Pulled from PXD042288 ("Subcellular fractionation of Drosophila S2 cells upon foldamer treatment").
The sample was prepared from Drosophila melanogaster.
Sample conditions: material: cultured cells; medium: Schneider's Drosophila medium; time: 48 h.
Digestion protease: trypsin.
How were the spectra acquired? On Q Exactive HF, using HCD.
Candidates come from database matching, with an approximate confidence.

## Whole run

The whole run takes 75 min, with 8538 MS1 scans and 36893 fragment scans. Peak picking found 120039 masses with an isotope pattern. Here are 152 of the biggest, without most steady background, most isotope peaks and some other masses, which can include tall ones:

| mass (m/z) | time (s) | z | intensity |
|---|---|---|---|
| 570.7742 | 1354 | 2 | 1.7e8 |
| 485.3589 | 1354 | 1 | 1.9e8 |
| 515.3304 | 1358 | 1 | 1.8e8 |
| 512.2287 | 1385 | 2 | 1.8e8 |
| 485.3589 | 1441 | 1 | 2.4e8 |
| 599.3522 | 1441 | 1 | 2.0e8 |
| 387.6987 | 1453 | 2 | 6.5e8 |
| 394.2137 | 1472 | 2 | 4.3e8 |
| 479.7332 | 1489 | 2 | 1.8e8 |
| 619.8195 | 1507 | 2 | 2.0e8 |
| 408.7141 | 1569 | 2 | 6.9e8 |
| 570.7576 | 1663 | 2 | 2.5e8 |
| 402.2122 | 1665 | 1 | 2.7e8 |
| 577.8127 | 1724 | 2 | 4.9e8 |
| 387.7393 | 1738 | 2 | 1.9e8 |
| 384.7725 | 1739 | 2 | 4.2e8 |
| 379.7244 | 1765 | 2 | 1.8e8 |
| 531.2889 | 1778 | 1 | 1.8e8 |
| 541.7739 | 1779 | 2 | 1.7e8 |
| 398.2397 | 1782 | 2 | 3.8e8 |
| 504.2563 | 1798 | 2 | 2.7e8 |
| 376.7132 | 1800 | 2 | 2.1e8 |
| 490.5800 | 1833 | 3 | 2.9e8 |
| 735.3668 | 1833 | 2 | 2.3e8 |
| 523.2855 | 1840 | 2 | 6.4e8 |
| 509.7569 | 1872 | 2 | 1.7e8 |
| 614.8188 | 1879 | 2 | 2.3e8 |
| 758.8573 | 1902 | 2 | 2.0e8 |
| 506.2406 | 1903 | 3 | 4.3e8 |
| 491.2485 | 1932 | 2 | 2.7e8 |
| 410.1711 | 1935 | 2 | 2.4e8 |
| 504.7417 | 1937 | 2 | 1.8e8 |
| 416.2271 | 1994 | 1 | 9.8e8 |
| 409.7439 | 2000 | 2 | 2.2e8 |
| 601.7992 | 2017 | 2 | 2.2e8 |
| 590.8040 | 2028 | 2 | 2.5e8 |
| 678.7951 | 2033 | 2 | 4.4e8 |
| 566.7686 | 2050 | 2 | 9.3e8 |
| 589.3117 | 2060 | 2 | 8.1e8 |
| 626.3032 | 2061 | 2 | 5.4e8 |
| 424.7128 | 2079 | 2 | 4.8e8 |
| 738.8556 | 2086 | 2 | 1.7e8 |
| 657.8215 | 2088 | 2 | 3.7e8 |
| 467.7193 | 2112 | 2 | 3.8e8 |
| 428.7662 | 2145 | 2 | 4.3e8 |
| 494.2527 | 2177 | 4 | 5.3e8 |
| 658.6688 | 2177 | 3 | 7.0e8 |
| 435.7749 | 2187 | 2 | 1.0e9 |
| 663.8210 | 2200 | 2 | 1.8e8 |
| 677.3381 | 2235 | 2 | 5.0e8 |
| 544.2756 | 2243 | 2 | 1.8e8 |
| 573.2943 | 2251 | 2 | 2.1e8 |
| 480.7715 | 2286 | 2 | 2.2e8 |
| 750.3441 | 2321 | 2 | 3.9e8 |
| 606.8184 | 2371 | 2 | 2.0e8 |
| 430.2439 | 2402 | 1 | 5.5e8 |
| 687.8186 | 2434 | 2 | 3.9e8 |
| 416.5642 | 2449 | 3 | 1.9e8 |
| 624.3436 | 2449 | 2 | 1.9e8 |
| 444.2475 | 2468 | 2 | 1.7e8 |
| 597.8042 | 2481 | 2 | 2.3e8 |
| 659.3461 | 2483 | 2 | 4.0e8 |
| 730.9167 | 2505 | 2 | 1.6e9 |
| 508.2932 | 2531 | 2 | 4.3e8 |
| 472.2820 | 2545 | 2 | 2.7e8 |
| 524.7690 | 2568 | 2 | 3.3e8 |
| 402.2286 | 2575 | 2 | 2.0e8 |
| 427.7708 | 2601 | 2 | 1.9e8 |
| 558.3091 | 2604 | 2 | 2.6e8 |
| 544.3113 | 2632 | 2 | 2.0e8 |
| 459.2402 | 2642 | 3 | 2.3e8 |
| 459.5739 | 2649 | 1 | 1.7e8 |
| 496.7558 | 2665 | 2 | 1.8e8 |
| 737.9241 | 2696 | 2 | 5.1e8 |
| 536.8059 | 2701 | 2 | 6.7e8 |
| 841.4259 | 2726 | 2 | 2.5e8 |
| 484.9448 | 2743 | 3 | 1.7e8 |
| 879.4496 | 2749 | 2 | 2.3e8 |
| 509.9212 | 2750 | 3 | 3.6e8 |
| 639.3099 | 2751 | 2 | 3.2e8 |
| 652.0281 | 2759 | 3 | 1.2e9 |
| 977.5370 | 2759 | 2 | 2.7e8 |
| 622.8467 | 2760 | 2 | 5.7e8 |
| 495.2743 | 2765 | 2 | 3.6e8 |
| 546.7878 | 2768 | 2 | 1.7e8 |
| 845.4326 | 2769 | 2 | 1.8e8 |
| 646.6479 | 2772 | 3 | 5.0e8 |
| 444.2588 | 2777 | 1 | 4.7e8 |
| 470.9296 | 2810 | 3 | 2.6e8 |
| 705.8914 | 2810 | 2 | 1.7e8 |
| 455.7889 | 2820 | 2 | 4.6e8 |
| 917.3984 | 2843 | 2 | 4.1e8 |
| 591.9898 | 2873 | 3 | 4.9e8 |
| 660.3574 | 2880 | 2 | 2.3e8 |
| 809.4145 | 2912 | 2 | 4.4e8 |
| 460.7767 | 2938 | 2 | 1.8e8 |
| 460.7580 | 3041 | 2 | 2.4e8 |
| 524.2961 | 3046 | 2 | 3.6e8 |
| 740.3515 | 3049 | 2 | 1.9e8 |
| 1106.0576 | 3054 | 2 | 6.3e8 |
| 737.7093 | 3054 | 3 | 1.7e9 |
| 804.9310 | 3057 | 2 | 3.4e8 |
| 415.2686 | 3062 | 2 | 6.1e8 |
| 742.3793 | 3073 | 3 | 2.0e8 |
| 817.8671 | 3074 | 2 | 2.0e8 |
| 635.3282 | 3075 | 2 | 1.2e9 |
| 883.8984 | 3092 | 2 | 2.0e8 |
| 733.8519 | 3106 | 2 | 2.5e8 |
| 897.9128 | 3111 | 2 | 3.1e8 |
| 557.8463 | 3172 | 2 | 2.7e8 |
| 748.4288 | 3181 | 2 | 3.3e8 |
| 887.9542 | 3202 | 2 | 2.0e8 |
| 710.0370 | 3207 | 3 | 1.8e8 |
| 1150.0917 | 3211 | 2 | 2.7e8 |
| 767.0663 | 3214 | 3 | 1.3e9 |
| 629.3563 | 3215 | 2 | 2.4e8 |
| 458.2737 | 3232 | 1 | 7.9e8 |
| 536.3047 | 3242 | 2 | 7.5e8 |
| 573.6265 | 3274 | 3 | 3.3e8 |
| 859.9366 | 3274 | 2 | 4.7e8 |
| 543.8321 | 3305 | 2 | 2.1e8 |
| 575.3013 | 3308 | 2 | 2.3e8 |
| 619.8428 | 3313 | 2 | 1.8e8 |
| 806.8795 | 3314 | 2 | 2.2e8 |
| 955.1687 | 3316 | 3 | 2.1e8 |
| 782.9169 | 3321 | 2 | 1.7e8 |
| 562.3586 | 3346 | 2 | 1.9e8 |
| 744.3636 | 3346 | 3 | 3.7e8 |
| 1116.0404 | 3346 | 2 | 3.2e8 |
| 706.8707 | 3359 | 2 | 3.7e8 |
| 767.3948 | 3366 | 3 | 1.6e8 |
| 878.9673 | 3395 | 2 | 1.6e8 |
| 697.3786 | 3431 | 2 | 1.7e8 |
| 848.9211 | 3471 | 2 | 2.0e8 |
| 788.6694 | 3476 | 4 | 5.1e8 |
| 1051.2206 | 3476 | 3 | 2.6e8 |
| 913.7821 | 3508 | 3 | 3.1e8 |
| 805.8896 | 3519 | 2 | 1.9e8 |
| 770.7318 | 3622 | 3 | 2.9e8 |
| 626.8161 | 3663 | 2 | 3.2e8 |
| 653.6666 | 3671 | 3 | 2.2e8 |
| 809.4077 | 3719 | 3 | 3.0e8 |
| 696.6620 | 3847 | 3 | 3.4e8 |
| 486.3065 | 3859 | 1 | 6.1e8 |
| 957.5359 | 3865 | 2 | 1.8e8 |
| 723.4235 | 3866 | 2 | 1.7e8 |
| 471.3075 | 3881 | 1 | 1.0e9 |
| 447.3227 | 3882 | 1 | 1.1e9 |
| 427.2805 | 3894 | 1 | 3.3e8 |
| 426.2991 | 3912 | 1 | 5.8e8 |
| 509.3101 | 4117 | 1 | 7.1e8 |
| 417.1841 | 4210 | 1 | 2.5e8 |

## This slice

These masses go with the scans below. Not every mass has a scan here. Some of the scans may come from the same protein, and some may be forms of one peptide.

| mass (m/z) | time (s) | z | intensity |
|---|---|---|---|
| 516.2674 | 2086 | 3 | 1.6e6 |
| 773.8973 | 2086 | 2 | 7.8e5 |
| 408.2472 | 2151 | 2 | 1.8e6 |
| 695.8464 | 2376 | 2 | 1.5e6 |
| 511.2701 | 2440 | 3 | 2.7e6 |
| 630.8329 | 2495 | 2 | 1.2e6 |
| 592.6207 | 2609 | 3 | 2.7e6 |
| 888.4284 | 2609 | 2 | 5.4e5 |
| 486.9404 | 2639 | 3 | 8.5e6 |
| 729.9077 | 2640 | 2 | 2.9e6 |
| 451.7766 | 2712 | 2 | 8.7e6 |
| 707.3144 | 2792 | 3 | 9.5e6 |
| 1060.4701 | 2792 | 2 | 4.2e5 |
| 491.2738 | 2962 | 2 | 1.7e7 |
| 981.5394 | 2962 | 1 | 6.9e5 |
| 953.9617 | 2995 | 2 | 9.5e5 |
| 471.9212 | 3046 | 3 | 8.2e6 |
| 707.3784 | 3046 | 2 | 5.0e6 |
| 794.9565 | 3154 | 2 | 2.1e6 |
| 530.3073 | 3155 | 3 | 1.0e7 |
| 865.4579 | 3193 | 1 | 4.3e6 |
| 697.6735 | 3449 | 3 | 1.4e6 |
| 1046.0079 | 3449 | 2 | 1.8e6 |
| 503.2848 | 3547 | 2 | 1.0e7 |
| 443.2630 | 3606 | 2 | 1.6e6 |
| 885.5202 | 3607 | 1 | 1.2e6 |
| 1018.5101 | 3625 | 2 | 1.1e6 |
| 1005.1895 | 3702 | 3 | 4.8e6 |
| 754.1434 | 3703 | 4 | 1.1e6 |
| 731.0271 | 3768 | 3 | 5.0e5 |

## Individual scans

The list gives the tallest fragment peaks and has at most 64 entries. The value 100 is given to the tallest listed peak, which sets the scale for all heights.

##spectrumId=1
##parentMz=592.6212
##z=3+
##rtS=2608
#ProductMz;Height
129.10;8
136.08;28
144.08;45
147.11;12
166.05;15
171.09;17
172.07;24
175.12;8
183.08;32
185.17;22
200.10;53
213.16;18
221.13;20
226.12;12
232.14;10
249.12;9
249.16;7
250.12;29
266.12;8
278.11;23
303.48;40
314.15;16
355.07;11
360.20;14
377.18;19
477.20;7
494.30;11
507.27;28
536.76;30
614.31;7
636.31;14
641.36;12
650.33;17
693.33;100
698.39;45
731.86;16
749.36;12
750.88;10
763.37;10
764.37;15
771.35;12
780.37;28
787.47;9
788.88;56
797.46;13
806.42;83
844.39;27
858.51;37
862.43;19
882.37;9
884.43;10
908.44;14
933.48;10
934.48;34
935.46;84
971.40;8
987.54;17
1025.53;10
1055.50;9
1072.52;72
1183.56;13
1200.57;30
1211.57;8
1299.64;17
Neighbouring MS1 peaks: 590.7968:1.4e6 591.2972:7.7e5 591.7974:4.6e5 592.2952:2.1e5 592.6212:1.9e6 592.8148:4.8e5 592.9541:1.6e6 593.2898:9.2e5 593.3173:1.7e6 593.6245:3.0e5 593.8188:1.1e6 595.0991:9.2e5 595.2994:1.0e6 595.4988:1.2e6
Interpreted peaks:
  175.12 y1 +R
  232.14 y2 +G
  360.20 y3 +Q
  507.27 y4 +F
  636.31 y5 +E
  693.33 y6 +G
  806.42 y7 +L
  935.46 y8 +E
  1072.52 y9 +H
  536.76 y9(2+)
  1200.57 y10 +Q
  1299.64 y11 +V
  650.33 y11(2+)
  731.86 y12(2+) +Y
  788.88 y13(2+) +N
  200.10 b2 +AQ
  314.15 b3 +N
  1055.50 y9-NH3
  1183.56 y10-NH3
  780.37 y13-NH3(2+)
  844.39 y14-NH3(2+)
  183.08 b2-NH3
  250.12 int NY-CO
  266.12 int QH
  278.11 int NY
  377.18 int NYV
  136.08 imm Y
Likeliest peptide: AQNYVQHELGEFQGR, near certain, 99%
Protein: GEO08987p1 (Dmel\CG5323, Q7JVK8)

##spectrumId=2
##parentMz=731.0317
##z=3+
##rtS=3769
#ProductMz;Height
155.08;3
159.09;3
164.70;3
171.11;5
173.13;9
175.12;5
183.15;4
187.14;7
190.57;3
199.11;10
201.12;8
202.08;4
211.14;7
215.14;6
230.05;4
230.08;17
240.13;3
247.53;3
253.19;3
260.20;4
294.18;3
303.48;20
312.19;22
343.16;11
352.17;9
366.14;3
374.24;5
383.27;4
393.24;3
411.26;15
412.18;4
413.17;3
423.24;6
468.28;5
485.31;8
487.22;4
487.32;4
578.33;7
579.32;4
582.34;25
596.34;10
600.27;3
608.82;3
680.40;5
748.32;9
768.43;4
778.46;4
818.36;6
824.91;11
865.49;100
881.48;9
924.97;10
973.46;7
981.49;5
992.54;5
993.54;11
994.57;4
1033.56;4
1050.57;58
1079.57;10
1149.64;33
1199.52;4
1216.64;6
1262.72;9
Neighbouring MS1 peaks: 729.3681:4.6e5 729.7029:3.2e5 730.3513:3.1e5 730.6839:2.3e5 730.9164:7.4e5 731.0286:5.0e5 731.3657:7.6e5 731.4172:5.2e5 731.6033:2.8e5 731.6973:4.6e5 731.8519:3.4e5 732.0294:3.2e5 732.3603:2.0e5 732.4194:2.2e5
Interpreted peaks:
  260.20 y2 +IK
  374.24 y3 +N
  487.32 y4 +L
  778.46 y6 +QY
  992.54 y8 +VD
  1079.57 y9 +S
  1216.64 y10 +H
  608.82 y10(2+)
  824.91 y14(2+)
  924.97 y16(2+) +SI
  981.49 y17(2+) +L
  230.08 b2 +ND
  343.16 b3 +L
  1199.52 b11
  600.27 b11(2+)
  412.18 b4-H2O
  413.17 b4-NH3
  202.08 a2
Likeliest peptide: NDLSIC[+58.0055]GTLHSVDQYLNIK, very likely, 90%
Protein: U6 snRNA-associated Sm-like protein LSm2 (Dmel\CG10418, Q9VTW6)

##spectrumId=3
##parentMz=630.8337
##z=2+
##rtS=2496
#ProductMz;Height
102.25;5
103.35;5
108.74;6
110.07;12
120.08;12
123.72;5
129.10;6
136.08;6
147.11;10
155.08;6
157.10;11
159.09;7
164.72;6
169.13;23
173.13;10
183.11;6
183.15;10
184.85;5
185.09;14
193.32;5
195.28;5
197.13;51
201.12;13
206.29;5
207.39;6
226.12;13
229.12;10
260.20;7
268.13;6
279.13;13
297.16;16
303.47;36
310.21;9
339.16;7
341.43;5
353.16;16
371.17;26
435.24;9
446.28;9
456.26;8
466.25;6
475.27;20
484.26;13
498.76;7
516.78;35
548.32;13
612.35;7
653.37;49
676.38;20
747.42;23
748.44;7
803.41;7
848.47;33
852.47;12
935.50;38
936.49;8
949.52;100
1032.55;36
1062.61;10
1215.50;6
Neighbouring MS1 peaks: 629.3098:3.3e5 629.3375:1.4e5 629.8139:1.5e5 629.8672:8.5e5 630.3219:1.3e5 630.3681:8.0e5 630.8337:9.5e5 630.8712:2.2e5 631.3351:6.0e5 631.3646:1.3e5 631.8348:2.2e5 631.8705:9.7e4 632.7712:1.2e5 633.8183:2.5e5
Interpreted peaks:
  279.13 y2 +PY
  435.24 y3 +R
  548.32 y4 +I
  676.38 y5 +Q
  747.42 y6 +A
  848.47 y7 +T
  935.50 y8 +S
  1032.55 y9 +P
  516.78 y9(2+)
  229.12 b2 +ID
  201.12 a2
  136.08 imm Y
Likeliest peptide: IDPSTAQIRPY, near certain, 99%
Protein: Phenylalanine--tRNA ligase beta subunit (beta-PheRS, Q9VCA5)

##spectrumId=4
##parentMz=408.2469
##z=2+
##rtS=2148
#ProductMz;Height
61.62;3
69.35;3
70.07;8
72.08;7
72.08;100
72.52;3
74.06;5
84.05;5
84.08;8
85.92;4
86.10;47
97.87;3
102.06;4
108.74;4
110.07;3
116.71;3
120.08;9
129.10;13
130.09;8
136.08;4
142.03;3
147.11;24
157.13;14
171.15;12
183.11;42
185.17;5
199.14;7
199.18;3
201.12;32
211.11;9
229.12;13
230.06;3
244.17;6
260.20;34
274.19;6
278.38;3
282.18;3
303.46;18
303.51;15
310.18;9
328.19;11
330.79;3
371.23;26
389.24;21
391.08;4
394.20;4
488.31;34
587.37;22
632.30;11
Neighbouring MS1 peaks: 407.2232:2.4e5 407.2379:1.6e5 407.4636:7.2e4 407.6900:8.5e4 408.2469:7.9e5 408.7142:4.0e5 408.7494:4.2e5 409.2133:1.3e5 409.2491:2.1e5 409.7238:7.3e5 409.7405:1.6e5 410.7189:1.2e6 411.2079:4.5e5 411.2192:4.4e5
Interpreted peaks:
  147.11 y1 +K
  260.20 y2 +L
  389.24 y3 +E
  488.31 y4 +V
  587.37 y5 +V
  229.12 b2 +EV
  328.19 b3 +V
  129.10 y1-H2O
  130.09 y1-NH3
  371.23 y3-H2O
  211.11 b2-H2O
  310.18 b3-H2O
  102.06 a1
  201.12 a2
  171.15 int VV-CO
  199.14 int VV
  72.08 imm V
  84.05 imm E-H2O
  84.08 imm K-NH3
  86.10 imm L/I
Likeliest peptide: EVVVELK, near certain, 99%
Protein: U6 snRNA-associated Sm-like protein LSm2 (Dmel\CG10418, Q9VTW6)

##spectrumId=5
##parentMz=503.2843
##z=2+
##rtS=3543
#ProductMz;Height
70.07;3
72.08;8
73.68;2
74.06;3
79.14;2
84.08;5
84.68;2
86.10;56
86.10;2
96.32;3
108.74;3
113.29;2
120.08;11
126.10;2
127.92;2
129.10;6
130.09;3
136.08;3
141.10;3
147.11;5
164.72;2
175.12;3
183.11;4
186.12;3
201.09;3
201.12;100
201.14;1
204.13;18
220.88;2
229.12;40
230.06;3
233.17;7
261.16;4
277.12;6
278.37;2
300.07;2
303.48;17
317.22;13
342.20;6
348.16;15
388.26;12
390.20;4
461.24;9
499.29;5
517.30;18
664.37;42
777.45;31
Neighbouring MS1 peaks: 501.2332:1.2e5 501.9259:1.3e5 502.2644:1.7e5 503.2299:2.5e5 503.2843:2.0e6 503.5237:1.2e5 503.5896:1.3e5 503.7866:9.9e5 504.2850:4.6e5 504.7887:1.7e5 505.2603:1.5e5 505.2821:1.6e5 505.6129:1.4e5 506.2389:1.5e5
Interpreted peaks:
  147.11 y1 +K
  204.13 y2 +G
  317.22 y3 +L
  388.26 y4 +A
  517.30 y5 +E
  664.37 y6 +F
  777.45 y7 +L
  229.12 b2 +DL
  342.20 b3 +L
  129.10 y1-H2O
  130.09 y1-NH3
  186.12 y2-H2O
  499.29 y5-H2O
  201.12 a2
  233.17 int LF-CO
  261.16 int LF
  277.12 int FE
  348.16 int FEA
  390.20 int LFE
  461.24 int LFEA
  84.08 imm K-NH3
  86.10 imm L/I
  120.08 imm F
Likeliest peptide: DLLFEALGK, near certain, 99%
Protein: Phenylalanine--tRNA ligase beta subunit (beta-PheRS, Q9VCA5)

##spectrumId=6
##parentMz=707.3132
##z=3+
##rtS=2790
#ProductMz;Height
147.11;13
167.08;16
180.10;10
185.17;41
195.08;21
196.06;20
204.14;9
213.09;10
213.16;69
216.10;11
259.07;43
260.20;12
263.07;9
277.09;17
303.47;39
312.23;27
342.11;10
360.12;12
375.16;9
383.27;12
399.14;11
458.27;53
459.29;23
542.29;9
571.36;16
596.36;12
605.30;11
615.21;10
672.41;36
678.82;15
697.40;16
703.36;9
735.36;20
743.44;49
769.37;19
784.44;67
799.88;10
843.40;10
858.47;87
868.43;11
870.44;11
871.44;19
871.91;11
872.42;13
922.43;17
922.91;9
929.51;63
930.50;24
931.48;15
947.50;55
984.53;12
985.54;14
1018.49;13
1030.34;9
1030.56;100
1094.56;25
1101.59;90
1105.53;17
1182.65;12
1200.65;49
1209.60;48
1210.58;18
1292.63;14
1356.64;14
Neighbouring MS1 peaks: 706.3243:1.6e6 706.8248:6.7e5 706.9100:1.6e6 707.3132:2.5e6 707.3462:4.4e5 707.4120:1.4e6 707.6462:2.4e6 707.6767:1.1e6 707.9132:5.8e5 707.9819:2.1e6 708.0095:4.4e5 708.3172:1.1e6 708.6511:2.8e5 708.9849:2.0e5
Interpreted peaks:
  147.11 y1 +K
  260.20 y2 +L
  459.29 y4 +AQ
  596.36 y5 +H
  697.40 y6 +T
  784.44 y7 +S
  947.50 y8 +Y
  1094.56 y9 +F
  1209.60 y10 +D
  605.30 y10(2+)
  1356.64 y11 +M(+15.99)
  678.82 y11(2+)
  735.36 y12(2+) +L
  799.88 y13(2+) +E
  843.40 y14(2+) +S
  871.91 y15(2+) +G
  922.43 y16(2+) +T
  277.09 b2 +EM(+15.99)
  1292.63 y11-CH4SO
  703.36 y12-CH4SO(2+)
  213.09 b2-CH4SO
  259.07 b2-H2O
  360.12 b3-H2O
Likeliest peptide: EM(+15.99)TGSELM(+15.99)DFYSTHAQLK, near certain, 99%
Protein: Phenylalanine--tRNA ligase beta subunit (beta-PheRS, Q9VCA5)

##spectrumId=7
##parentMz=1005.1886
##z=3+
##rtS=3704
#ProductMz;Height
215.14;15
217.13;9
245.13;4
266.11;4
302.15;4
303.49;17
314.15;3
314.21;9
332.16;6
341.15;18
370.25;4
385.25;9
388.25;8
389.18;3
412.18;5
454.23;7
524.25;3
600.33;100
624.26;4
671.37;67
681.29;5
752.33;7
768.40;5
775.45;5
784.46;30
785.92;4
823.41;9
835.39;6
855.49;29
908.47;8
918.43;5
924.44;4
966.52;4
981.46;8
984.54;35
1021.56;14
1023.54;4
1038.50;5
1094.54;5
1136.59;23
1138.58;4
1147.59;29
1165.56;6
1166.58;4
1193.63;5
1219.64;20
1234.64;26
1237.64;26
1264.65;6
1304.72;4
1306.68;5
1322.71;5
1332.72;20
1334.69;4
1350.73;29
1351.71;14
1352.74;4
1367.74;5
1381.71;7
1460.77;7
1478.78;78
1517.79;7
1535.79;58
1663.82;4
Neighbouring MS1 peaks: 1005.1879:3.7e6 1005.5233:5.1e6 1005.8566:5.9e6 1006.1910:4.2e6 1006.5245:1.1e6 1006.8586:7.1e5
Interpreted peaks:
  388.25 y3 +QIK
  600.33 y5 +PD
  671.37 y6 +A
  784.46 y7 +L
  855.49 y8 +A
  984.54 y9 +E
  1147.59 y10 +Y
  1234.64 y11 +S
  1381.71 y12 +F
  1663.82 y15 +QGP
  215.14 b2 +TL
  314.21 b3 +V
  385.25 b4 +A
  908.47 b9
  1021.56 b10 +L
  1136.59 b11 +D
  1237.64 b12 +T
  1350.73 b13 +L
  1478.78 b14 +Q
  1535.79 b15 +G
  768.40 b15(2+)
  370.25 y3-H2O
  966.52 y9-H2O
  823.41 y15-H2O(2+)
  775.45 b8-H2O
  1219.64 b12-H2O
  1332.72 b13-H2O
  1460.77 b14-H2O
  1517.79 b15-H2O
  217.13 int PF-CO
  245.13 int PF
  302.15 int GPF
  314.15 int PFS-H2O
  332.16 int PFS
  341.15 int PDQ
  389.18 int GPFS
  412.18 int APDQ
  454.23 int PDQI
  624.26 int PFSYE
Likeliest peptide: TLVAIGTHDLDTLQGPFSYEALAPDQIK, near certain, 99%
Protein: Phenylalanine--tRNA ligase beta subunit (beta-PheRS, Q9VCA5)

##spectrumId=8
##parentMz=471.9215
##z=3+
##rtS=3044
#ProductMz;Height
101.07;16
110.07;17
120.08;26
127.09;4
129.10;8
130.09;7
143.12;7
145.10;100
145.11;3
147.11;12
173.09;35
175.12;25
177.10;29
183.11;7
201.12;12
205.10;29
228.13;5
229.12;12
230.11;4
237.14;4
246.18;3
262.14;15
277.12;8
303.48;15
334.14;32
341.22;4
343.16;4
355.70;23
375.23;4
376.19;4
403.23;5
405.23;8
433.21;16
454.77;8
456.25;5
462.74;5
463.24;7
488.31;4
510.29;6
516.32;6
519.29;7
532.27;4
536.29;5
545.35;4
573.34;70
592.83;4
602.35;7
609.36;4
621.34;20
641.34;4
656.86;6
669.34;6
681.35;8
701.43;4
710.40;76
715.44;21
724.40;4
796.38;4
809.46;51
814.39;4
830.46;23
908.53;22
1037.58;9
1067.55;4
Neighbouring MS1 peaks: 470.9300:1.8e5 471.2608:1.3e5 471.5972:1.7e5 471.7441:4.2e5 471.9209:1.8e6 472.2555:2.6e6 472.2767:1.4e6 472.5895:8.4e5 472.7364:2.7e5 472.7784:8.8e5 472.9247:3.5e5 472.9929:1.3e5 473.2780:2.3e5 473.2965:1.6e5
Interpreted peaks:
  175.12 y1 +R
  403.23 y3 +LD
  516.32 y4 +L
  573.34 y5 +G
  710.40 y6 +H
  355.70 y6(2+)
  809.46 y7 +V
  908.53 y8 +V
  454.77 y8(2+)
  1037.58 y9 +E
  519.29 y9(2+)
  592.83 y10(2+) +F
  621.34 y11(2+) +G
  656.86 y12(2+) +A
  173.09 b2 +TA
  230.11 b3 +G
  510.29 y9-H2O(2+)
  145.10 a2
  177.10 int GF-CO
  205.10 int GF
  237.14 int VH
  277.12 int FE
  334.14 int GFE
  376.19 int FEV
  433.21 int GFEV
  110.07 imm H
  120.08 imm F
Likeliest peptide: TAGFEVVHGLLDR, near certain, 99%
Protein: Phenylalanine--tRNA ligase beta subunit (beta-PheRS, Q9VCA5)
Probably co-isolated: LDINLLDK (2+), giving y1 147.11, b2 229.12, y2 262.14, y3 375.23, b4 456.25, y4 488.31, y5 602.35, y6 715.44, y7 830.46

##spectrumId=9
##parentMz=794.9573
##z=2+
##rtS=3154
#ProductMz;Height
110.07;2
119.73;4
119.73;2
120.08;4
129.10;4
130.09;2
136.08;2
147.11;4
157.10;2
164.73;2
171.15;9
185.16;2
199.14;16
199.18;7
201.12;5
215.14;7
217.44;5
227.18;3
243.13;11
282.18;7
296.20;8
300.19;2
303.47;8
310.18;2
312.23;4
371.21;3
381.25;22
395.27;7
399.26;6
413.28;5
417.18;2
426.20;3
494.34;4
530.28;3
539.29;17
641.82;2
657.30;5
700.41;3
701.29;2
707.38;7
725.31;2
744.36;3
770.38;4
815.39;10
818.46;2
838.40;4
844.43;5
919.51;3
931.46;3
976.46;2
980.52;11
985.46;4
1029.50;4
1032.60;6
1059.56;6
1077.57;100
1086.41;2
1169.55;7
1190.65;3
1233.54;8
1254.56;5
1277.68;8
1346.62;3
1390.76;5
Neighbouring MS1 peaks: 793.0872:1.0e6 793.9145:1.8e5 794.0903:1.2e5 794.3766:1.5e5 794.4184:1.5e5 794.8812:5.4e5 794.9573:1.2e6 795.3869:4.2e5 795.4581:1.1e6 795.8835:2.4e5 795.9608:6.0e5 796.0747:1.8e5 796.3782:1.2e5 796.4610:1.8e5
Interpreted peaks:
  147.11 y1 +K
  371.21 y3 +HS
  657.30 y6 +NGD
  770.38 y7 +I
  980.52 y9 +PI
  1077.57 y10 +P
  539.29 y10(2+)
  1190.65 y11 +L
  1277.68 y12 +S
  1390.76 y13 +L
  199.14 b2 +VV
  312.23 b3 +L
  399.26 b4 +S
  129.10 y1-H2O
  130.09 y1-NH3
  1059.56 y10-H2O
  530.28 y10-H2O(2+)
  381.25 b4-H2O
  494.34 b5-H2O
  171.15 a2
  199.18 int II-CO
  201.12 int LS
  227.18 int II
  282.18 int VLS-H2O
  300.19 int VLS
  413.28 int VLSL
  110.07 imm H
Likeliest peptide: VVLSLPPIINGDHSK, near certain, 99%
Protein: Phenylalanine--tRNA ligase beta subunit (beta-PheRS, Q9VCA5)

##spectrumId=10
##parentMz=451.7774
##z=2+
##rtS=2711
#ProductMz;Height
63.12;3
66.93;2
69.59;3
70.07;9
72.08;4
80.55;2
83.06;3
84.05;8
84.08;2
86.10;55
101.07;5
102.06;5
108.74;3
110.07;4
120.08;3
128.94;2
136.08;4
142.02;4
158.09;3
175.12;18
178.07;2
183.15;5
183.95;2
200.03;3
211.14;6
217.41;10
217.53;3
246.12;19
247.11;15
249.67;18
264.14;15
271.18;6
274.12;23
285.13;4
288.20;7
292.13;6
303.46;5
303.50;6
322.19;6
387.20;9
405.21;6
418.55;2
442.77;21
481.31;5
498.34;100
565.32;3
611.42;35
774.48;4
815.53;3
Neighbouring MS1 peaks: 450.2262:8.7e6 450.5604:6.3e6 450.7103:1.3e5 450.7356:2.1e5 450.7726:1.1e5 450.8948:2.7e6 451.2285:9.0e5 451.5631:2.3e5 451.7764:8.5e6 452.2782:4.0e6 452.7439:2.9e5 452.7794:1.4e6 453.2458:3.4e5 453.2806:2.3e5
Interpreted peaks:
  175.12 y1 +R
  288.20 y2 +I
  498.34 y4 +PI
  249.67 y4(2+)
  611.42 y5 +L
  774.48 y6 +Y
  292.13 b2 +QY
  405.21 b3 +L
  158.09 y1-NH3
  271.18 y2-NH3
  481.31 y4-NH3
  274.12 b2-H2O
  387.20 b3-H2O
  101.07 a1
  264.14 a2
  442.77 parent-H2O(2+)
  183.15 int LP-CO
  211.14 int LP
  70.07 imm P
  84.05 imm Q-NH3
  86.10 imm L/I
  136.08 imm Y
Likeliest peptide: QYLPIIR, near certain, 99%
Protein: Phenylalanine--tRNA ligase beta subunit (beta-PheRS, Q9VCA5)

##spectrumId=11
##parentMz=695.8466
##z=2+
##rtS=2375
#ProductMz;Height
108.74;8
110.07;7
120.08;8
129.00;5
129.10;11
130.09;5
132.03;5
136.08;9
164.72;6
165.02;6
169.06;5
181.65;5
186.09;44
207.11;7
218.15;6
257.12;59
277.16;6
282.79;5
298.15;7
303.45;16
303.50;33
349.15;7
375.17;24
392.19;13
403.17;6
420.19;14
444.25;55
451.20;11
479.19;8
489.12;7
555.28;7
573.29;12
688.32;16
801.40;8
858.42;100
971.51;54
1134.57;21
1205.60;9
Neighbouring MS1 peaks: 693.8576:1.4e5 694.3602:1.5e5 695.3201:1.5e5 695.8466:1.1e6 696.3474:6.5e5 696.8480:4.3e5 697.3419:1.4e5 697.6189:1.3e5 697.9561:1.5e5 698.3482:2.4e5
Interpreted peaks:
  444.25 y4
  573.29 y5 +E
  688.32 y6 +D
  801.40 y7 +I
  858.42 y8 +G
  971.51 y9 +I
  1134.57 y10 +Y
  1205.60 y11 +A
  186.09 b2 +AN
  257.12 b3 +A
  420.19 b4 +Y
  129.10 y1-H2O
  130.09 y1-NH3
  555.28 y5-H2O
  392.19 y7-H2O(2+)
  169.06 b2-NH3
  403.17 b4-NH3
  277.16 int YI
  349.15 int NAY
  136.08 imm Y
Likeliest peptide: ANAYIGIDEPAEK, near certain, 99%
Protein: Phenylalanine--tRNA ligase beta subunit (beta-PheRS, Q9VCA5)

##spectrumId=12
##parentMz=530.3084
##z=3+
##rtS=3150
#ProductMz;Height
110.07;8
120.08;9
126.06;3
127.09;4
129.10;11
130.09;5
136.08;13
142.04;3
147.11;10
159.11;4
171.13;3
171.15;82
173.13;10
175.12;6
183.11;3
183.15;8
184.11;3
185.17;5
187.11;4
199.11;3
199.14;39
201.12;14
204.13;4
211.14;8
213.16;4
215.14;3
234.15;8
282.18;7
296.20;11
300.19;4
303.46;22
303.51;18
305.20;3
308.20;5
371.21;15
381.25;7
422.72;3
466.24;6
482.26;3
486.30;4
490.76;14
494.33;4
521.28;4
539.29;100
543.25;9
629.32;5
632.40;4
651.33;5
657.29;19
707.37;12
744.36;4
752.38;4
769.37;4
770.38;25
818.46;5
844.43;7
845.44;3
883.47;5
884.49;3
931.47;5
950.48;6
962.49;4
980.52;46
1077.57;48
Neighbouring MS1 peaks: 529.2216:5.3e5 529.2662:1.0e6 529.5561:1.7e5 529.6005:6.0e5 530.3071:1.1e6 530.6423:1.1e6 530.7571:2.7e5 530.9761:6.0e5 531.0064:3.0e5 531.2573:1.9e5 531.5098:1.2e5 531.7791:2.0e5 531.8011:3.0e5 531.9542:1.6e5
The same neutral mass as scan 9, in a different charge state and at about the same time. Shared peaks include that scan's b2, y1, y3, y6, y7, y9, y10 and y10(2+).
Interpreted peaks:
  147.11 y1 +K
  234.15 y2 +S
  371.21 y3 +H
  543.25 y5 +GD
  657.29 y6 +N
  770.38 y7 +I
  883.47 y8 +I
  980.52 y9 +P
  490.76 y9(2+)
  1077.57 y10 +P
  539.29 y10(2+)
  199.14 b2 +VV
  129.10 y1-H2O
  130.09 y1-NH3
  381.25 b4-H2O
  494.33 b5-H2O
  171.15 a2
  173.13 int LS-CO
  183.11 int LS-H2O
  183.15 int LP-CO
  185.17 int VL-CO
  201.12 int LS
  211.14 int LP
  213.16 int VL
  282.18 int VLS-H2O
  300.19 int VLS
  308.20 int LPP
  110.07 imm H
Likeliest peptide: VVLSLPPIINGDHSK, near certain, 99%
Protein: Phenylalanine--tRNA ligase beta subunit (beta-PheRS, Q9VCA5)

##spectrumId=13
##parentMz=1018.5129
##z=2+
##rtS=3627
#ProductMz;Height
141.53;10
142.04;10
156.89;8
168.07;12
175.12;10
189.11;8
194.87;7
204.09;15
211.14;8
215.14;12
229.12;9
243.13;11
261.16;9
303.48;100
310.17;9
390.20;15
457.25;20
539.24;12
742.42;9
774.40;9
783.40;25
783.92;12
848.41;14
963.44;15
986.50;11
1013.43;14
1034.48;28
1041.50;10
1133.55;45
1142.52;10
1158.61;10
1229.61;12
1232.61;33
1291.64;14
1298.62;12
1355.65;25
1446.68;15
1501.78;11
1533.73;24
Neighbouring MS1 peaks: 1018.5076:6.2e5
Interpreted peaks:
  175.12 y1 +R
  848.41 y8
  963.44 y9 +D
  1034.48 y10 +A
  1133.55 y11 +V
  1232.61 y12 +V
  1446.68 y14 +DV
  1533.73 y15 +S
  261.16 b2 +LF
  390.20 b3 +E
Likeliest peptide: LFEISDVVVADESTEVGAR, near certain, 99%
Protein: Phenylalanine--tRNA ligase beta subunit (beta-PheRS, Q9VCA5)

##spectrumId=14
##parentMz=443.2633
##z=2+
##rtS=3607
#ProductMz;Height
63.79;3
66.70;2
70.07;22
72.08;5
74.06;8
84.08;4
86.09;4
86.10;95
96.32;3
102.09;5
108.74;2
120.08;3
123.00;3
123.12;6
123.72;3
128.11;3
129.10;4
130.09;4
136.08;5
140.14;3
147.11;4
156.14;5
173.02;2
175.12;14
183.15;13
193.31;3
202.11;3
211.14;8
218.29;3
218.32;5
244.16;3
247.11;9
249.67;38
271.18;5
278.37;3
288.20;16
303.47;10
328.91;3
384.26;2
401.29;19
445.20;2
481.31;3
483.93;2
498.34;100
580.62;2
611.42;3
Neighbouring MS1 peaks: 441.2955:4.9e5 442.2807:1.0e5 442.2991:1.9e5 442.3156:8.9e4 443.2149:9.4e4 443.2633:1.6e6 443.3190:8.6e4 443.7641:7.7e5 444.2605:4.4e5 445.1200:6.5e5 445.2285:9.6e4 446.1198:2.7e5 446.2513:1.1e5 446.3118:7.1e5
Against scan 10, this peptide measures about 17.03 Da lighter. Shared peaks include scan 10's y1, y2, y4, y4(2+) and y5.
Interpreted peaks:
  175.12 y1 +R
  288.20 y2 +I
  401.29 y3 +I
  498.34 y4 +P
  249.67 y4(2+)
  611.42 y5 +L
  271.18 y2-NH3
  384.26 y3-NH3
  481.31 y4-NH3
  247.11 a2
  183.15 int LP-CO
  211.14 int LP
  70.07 imm P
  86.10 imm L/I
  136.08 imm Y
Likeliest peptide: (-17.03)-QYLPIIR, near certain, 99%
Protein: Phenylalanine--tRNA ligase beta subunit (beta-PheRS, Q9VCA5)

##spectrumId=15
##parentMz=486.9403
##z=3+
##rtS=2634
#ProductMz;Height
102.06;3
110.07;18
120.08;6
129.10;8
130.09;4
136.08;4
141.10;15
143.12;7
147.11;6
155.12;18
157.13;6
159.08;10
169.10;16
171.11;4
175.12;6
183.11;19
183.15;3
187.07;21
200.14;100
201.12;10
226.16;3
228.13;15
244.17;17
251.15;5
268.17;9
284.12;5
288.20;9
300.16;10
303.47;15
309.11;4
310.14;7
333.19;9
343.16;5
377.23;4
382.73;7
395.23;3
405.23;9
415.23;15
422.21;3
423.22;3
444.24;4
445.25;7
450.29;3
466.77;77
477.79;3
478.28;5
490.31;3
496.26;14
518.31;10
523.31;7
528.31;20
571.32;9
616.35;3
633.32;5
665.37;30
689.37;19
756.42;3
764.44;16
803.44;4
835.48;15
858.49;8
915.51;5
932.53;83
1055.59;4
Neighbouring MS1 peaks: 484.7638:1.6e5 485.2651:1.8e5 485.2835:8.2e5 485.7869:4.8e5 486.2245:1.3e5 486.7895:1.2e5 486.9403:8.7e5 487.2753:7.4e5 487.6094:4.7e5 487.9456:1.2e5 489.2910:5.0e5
Interpreted peaks:
  147.11 y1 +K
  244.17 y2 +P
  415.23 y4 +GN
  528.31 y5 +I
  665.37 y6 +H
  333.19 y6(2+)
  764.44 y7 +V
  382.73 y7(2+)
  835.48 y8 +A
  932.53 y9 +P
  466.77 y9(2+)
  523.31 y10(2+) +L
  616.35 y12(2+) +DA
  228.13 b2 +NI
  343.16 b3 +D
  129.10 y1-H2O
  130.09 y1-NH3
  226.16 y2-H2O
  915.51 y9-NH3
  200.14 a2
  141.10 int PA-CO
  143.12 int AV-CO
  159.08 int DA-CO
  169.10 int PA
  171.11 int AV
  187.07 int DA
  251.15 int HI
  268.17 int PAV
  300.16 int IDA
  405.23 int PAVH
  422.21 int HIGN
  518.31 int PAVHI
  110.07 imm H
Likeliest peptide: NIDALPAVHIGNPK, near certain, 99%
Protein: Phenylalanine--tRNA ligase beta subunit (beta-PheRS, Q9VCA5)

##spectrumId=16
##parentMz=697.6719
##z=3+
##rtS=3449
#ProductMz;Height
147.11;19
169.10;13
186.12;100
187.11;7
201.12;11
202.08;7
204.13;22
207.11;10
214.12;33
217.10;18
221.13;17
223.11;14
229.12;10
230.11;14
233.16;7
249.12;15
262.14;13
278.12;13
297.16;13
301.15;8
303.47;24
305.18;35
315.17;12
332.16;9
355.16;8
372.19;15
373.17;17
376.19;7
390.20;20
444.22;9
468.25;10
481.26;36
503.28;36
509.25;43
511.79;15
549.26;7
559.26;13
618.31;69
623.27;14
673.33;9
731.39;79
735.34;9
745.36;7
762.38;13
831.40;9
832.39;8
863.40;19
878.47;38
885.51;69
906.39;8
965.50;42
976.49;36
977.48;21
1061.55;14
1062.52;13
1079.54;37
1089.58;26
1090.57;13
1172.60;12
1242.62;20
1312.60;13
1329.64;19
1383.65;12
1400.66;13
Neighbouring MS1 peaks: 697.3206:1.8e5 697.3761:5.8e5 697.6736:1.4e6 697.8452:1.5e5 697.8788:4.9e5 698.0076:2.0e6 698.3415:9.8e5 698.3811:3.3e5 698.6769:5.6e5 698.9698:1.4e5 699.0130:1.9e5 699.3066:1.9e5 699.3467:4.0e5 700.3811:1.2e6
Interpreted peaks:
  147.11 y1 +K
  262.14 y2 +D
  390.20 y3 +Q
  503.28 y4 +L
  618.31 y5 +D
  731.39 y6 +I
  878.47 y7 +F
  965.50 y8 +S
  1079.54 y9 +N
  1242.62 y10 +Y
  1329.64 y11 +S
  1400.66 y12 +A
  214.12 b2 +NV
  315.17 b3 +T
  762.38 b7
  372.19 y3-H2O
  373.17 y3-NH3
  1062.52 y9-NH3
  1312.60 y11-NH3
  1383.65 y12-NH3
  297.16 b3-H2O
  444.22 b4-H2O
  673.33 b6-H2O
  745.36 b7-NH3
  831.40 b8-H2O
  832.39 b8-NH3
  186.12 a2
  201.12 int VT
  202.08 int NS
  221.13 int TF-CO
  229.12 int ID
  230.11 int TQ
  249.12 int TF
  278.12 int YN
  301.15 int TQA
  376.19 int FID
Likeliest peptide: NVTFTQASYNSFIDLQDK, near certain, 99%
Protein: Phenylalanine--tRNA ligase beta subunit (beta-PheRS, Q9VCA5)

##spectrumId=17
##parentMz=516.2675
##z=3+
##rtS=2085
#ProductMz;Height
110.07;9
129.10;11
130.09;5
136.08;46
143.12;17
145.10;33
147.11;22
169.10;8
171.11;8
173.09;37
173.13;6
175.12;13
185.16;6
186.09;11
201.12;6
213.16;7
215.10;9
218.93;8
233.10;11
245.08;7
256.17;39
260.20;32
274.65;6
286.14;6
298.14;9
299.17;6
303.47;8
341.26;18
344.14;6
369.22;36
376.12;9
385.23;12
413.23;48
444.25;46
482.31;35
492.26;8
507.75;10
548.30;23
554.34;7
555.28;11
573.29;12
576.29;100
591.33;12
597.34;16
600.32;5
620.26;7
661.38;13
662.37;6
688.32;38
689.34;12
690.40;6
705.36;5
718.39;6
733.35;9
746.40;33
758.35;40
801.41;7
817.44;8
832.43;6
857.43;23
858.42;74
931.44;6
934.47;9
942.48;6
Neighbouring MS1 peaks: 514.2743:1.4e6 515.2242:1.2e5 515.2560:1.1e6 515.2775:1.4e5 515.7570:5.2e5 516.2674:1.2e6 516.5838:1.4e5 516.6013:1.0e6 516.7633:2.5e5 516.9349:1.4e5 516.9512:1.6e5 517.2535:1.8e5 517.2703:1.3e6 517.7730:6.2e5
Compared with scan 11, this peptide measures about 156.10 Da heavier. Recurring here: that scan's y4, y5, y6, y7 and y8. Shifted by that mass: scan 11's b3 to 413.23 (b4 here), b4 to 576.29 (b5 here).
Interpreted peaks:
  147.11 y1 +K
  444.25 y4 +PAE
  573.29 y5 +E
  688.32 y6 +D
  801.41 y7 +I
  858.42 y8 +G
  413.23 b4
  576.29 b5 +Y
  746.40 b7 +IG
  129.10 y1-H2O
  130.09 y1-NH3
  555.28 y5-H2O
  385.23 a4
  548.30 a5
  286.14 int GID
  298.14 int EPA
  136.08 imm Y
Likeliest peptide: RANAYIGIDEPAEK, near certain, 99%
Protein: Phenylalanine--tRNA ligase beta subunit (beta-PheRS, Q9VCA5)

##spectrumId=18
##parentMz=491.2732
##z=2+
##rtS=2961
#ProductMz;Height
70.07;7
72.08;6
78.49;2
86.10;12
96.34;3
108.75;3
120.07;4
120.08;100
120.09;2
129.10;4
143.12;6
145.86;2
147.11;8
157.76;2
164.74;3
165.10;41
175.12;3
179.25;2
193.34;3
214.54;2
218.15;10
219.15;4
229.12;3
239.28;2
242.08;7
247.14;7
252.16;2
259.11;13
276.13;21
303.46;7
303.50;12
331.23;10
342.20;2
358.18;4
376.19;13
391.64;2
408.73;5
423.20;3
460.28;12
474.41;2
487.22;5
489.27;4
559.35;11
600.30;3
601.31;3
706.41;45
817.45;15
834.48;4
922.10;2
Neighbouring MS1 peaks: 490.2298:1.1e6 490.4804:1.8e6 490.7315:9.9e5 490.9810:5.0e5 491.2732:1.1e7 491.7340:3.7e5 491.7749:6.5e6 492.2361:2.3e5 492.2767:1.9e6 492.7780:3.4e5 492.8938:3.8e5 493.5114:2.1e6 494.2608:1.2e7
Interpreted peaks:
  147.11 y1 +K
  218.15 y2 +A
  331.23 y3 +L
  460.28 y4 +E
  559.35 y5 +V
  706.41 y6 +F
  834.48 y7 +Q
  276.13 b2 +FQ
  423.20 b3 +F
  129.10 y1-H2O
  817.45 y7-NH3
  408.73 y7-H2O(2+)
  259.11 b2-NH3
  219.15 int FV-CO
  229.12 int VE
  247.14 int FV
  342.20 int VEL
  358.18 int FVE-H2O
  376.19 int FVE
  489.27 int FVEL
  72.08 imm V
  86.10 imm L/I
  120.08 imm F
Likeliest peptide: FQFVELAK, near certain, 99%
Protein: Phenylalanine--tRNA ligase beta subunit (beta-PheRS, Q9VCA5)

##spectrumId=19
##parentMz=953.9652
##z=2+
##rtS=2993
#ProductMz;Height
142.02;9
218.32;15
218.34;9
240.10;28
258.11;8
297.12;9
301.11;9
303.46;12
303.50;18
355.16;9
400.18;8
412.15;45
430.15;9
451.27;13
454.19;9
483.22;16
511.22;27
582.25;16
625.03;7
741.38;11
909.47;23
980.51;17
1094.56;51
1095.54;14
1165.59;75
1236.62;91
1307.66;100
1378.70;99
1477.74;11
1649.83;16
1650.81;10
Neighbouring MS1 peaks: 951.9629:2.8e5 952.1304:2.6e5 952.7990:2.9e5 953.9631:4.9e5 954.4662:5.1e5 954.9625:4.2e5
Interpreted peaks:
  451.27 y3 +IYR
  909.47 y7
  980.51 y8 +A
  1094.56 y9 +N
  1165.59 y10 +A
  1236.62 y11 +A
  1307.66 y12 +A
  1378.70 y13 +A
  1477.74 y14 +V
  1649.83 y16 +GD
  258.11 b2 +EQ
  430.15 b4 +GD
  240.10 b2-H2O
  297.12 b3-H2O
  412.15 b4-H2O
  511.22 b5-H2O
  582.25 b6-H2O
  301.11 int QGD
  400.18 int QGDV
Likeliest peptide: EQGDVAAAANASEEIIYR, near certain, 99%
Protein: Phenylalanine--tRNA ligase beta subunit (beta-PheRS, Q9VCA5)

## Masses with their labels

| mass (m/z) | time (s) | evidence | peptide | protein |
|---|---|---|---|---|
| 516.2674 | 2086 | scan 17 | RANAYIGIDEPAEK | beta-PheRS |
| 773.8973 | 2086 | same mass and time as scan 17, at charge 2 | RANAYIGIDEPAEK | beta-PheRS |
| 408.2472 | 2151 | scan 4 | EVVVELK | U6 snRNA-associated Sm-like protein LSm2 (Q9VTW6) |
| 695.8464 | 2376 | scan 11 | ANAYIGIDEPAEK | beta-PheRS |
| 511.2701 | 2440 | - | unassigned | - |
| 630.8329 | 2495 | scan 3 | IDPSTAQIRPY | beta-PheRS |
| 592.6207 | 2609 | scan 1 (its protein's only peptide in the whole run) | AQNYVQHELGEFQGR | GEO08987p1 (Q7JVK8) (rests on one peptide) |
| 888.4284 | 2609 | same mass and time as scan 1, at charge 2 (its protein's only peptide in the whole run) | AQNYVQHELGEFQGR | GEO08987p1 (Q7JVK8) (rests on one peptide) |
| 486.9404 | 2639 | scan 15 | NIDALPAVHIGNPK | beta-PheRS |
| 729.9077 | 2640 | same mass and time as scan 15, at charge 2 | NIDALPAVHIGNPK | beta-PheRS |
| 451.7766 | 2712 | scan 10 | QYLPIIR | beta-PheRS |
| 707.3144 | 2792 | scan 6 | EM(+15.99)TGSELM(+15.99)DFYSTHAQLK | beta-PheRS |
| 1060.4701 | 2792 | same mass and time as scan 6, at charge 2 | EM(+15.99)TGSELM(+15.99)DFYSTHAQLK | beta-PheRS |
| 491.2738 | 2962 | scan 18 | FQFVELAK | beta-PheRS |
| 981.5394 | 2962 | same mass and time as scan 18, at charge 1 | FQFVELAK | beta-PheRS |
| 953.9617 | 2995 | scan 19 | EQGDVAAAANASEEIIYR | beta-PheRS |
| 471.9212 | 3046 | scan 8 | TAGFEVVHGLLDR | beta-PheRS |
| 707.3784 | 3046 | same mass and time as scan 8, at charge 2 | TAGFEVVHGLLDR | beta-PheRS |
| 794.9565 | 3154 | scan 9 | VVLSLPPIINGDHSK | beta-PheRS |
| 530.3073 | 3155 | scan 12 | VVLSLPPIINGDHSK | beta-PheRS |
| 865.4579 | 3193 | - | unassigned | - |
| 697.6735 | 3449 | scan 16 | NVTFTQASYNSFIDLQDK | beta-PheRS |
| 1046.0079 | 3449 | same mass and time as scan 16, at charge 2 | NVTFTQASYNSFIDLQDK | beta-PheRS |
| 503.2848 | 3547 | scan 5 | DLLFEALGK | beta-PheRS |
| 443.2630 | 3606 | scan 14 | (-17.03)-QYLPIIR | beta-PheRS |
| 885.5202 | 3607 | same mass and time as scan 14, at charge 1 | (-17.03)-QYLPIIR | beta-PheRS |
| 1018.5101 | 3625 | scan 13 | LFEISDVVVADESTEVGAR | beta-PheRS |
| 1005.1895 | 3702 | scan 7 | TLVAIGTHDLDTLQGPFSYEALAPDQIK | beta-PheRS |
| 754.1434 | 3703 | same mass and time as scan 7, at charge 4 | TLVAIGTHDLDTLQGPFSYEALAPDQIK | beta-PheRS |
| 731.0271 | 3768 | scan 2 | NDLSIC[+58.0055]GTLHSVDQYLNIK | U6 snRNA-associated Sm-like protein LSm2 (Q9VTW6) |

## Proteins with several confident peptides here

- Scans 2 and 4: 2 peptides of U6 snRNA-associated Sm-like protein LSm2 (Dmel\CG10418, Q9VTW6). These scans cover residues 14-39 of its 95 residues.
- Scans 3, 5, 6, 7, 8, 9, 10, 11, 12, 13, 14, 15, 16, 17, 18 and 19: 14 peptides of Phenylalanine--tRNA ligase beta subunit (beta-PheRS, Q9VCA5). These scans cover residues 9-17, 48-65, 97-104, 110-120, 128-145, 155-182, 191-215, 229-243, 313-326, 428-441, 472-490 and 503-515 of its 589 residues.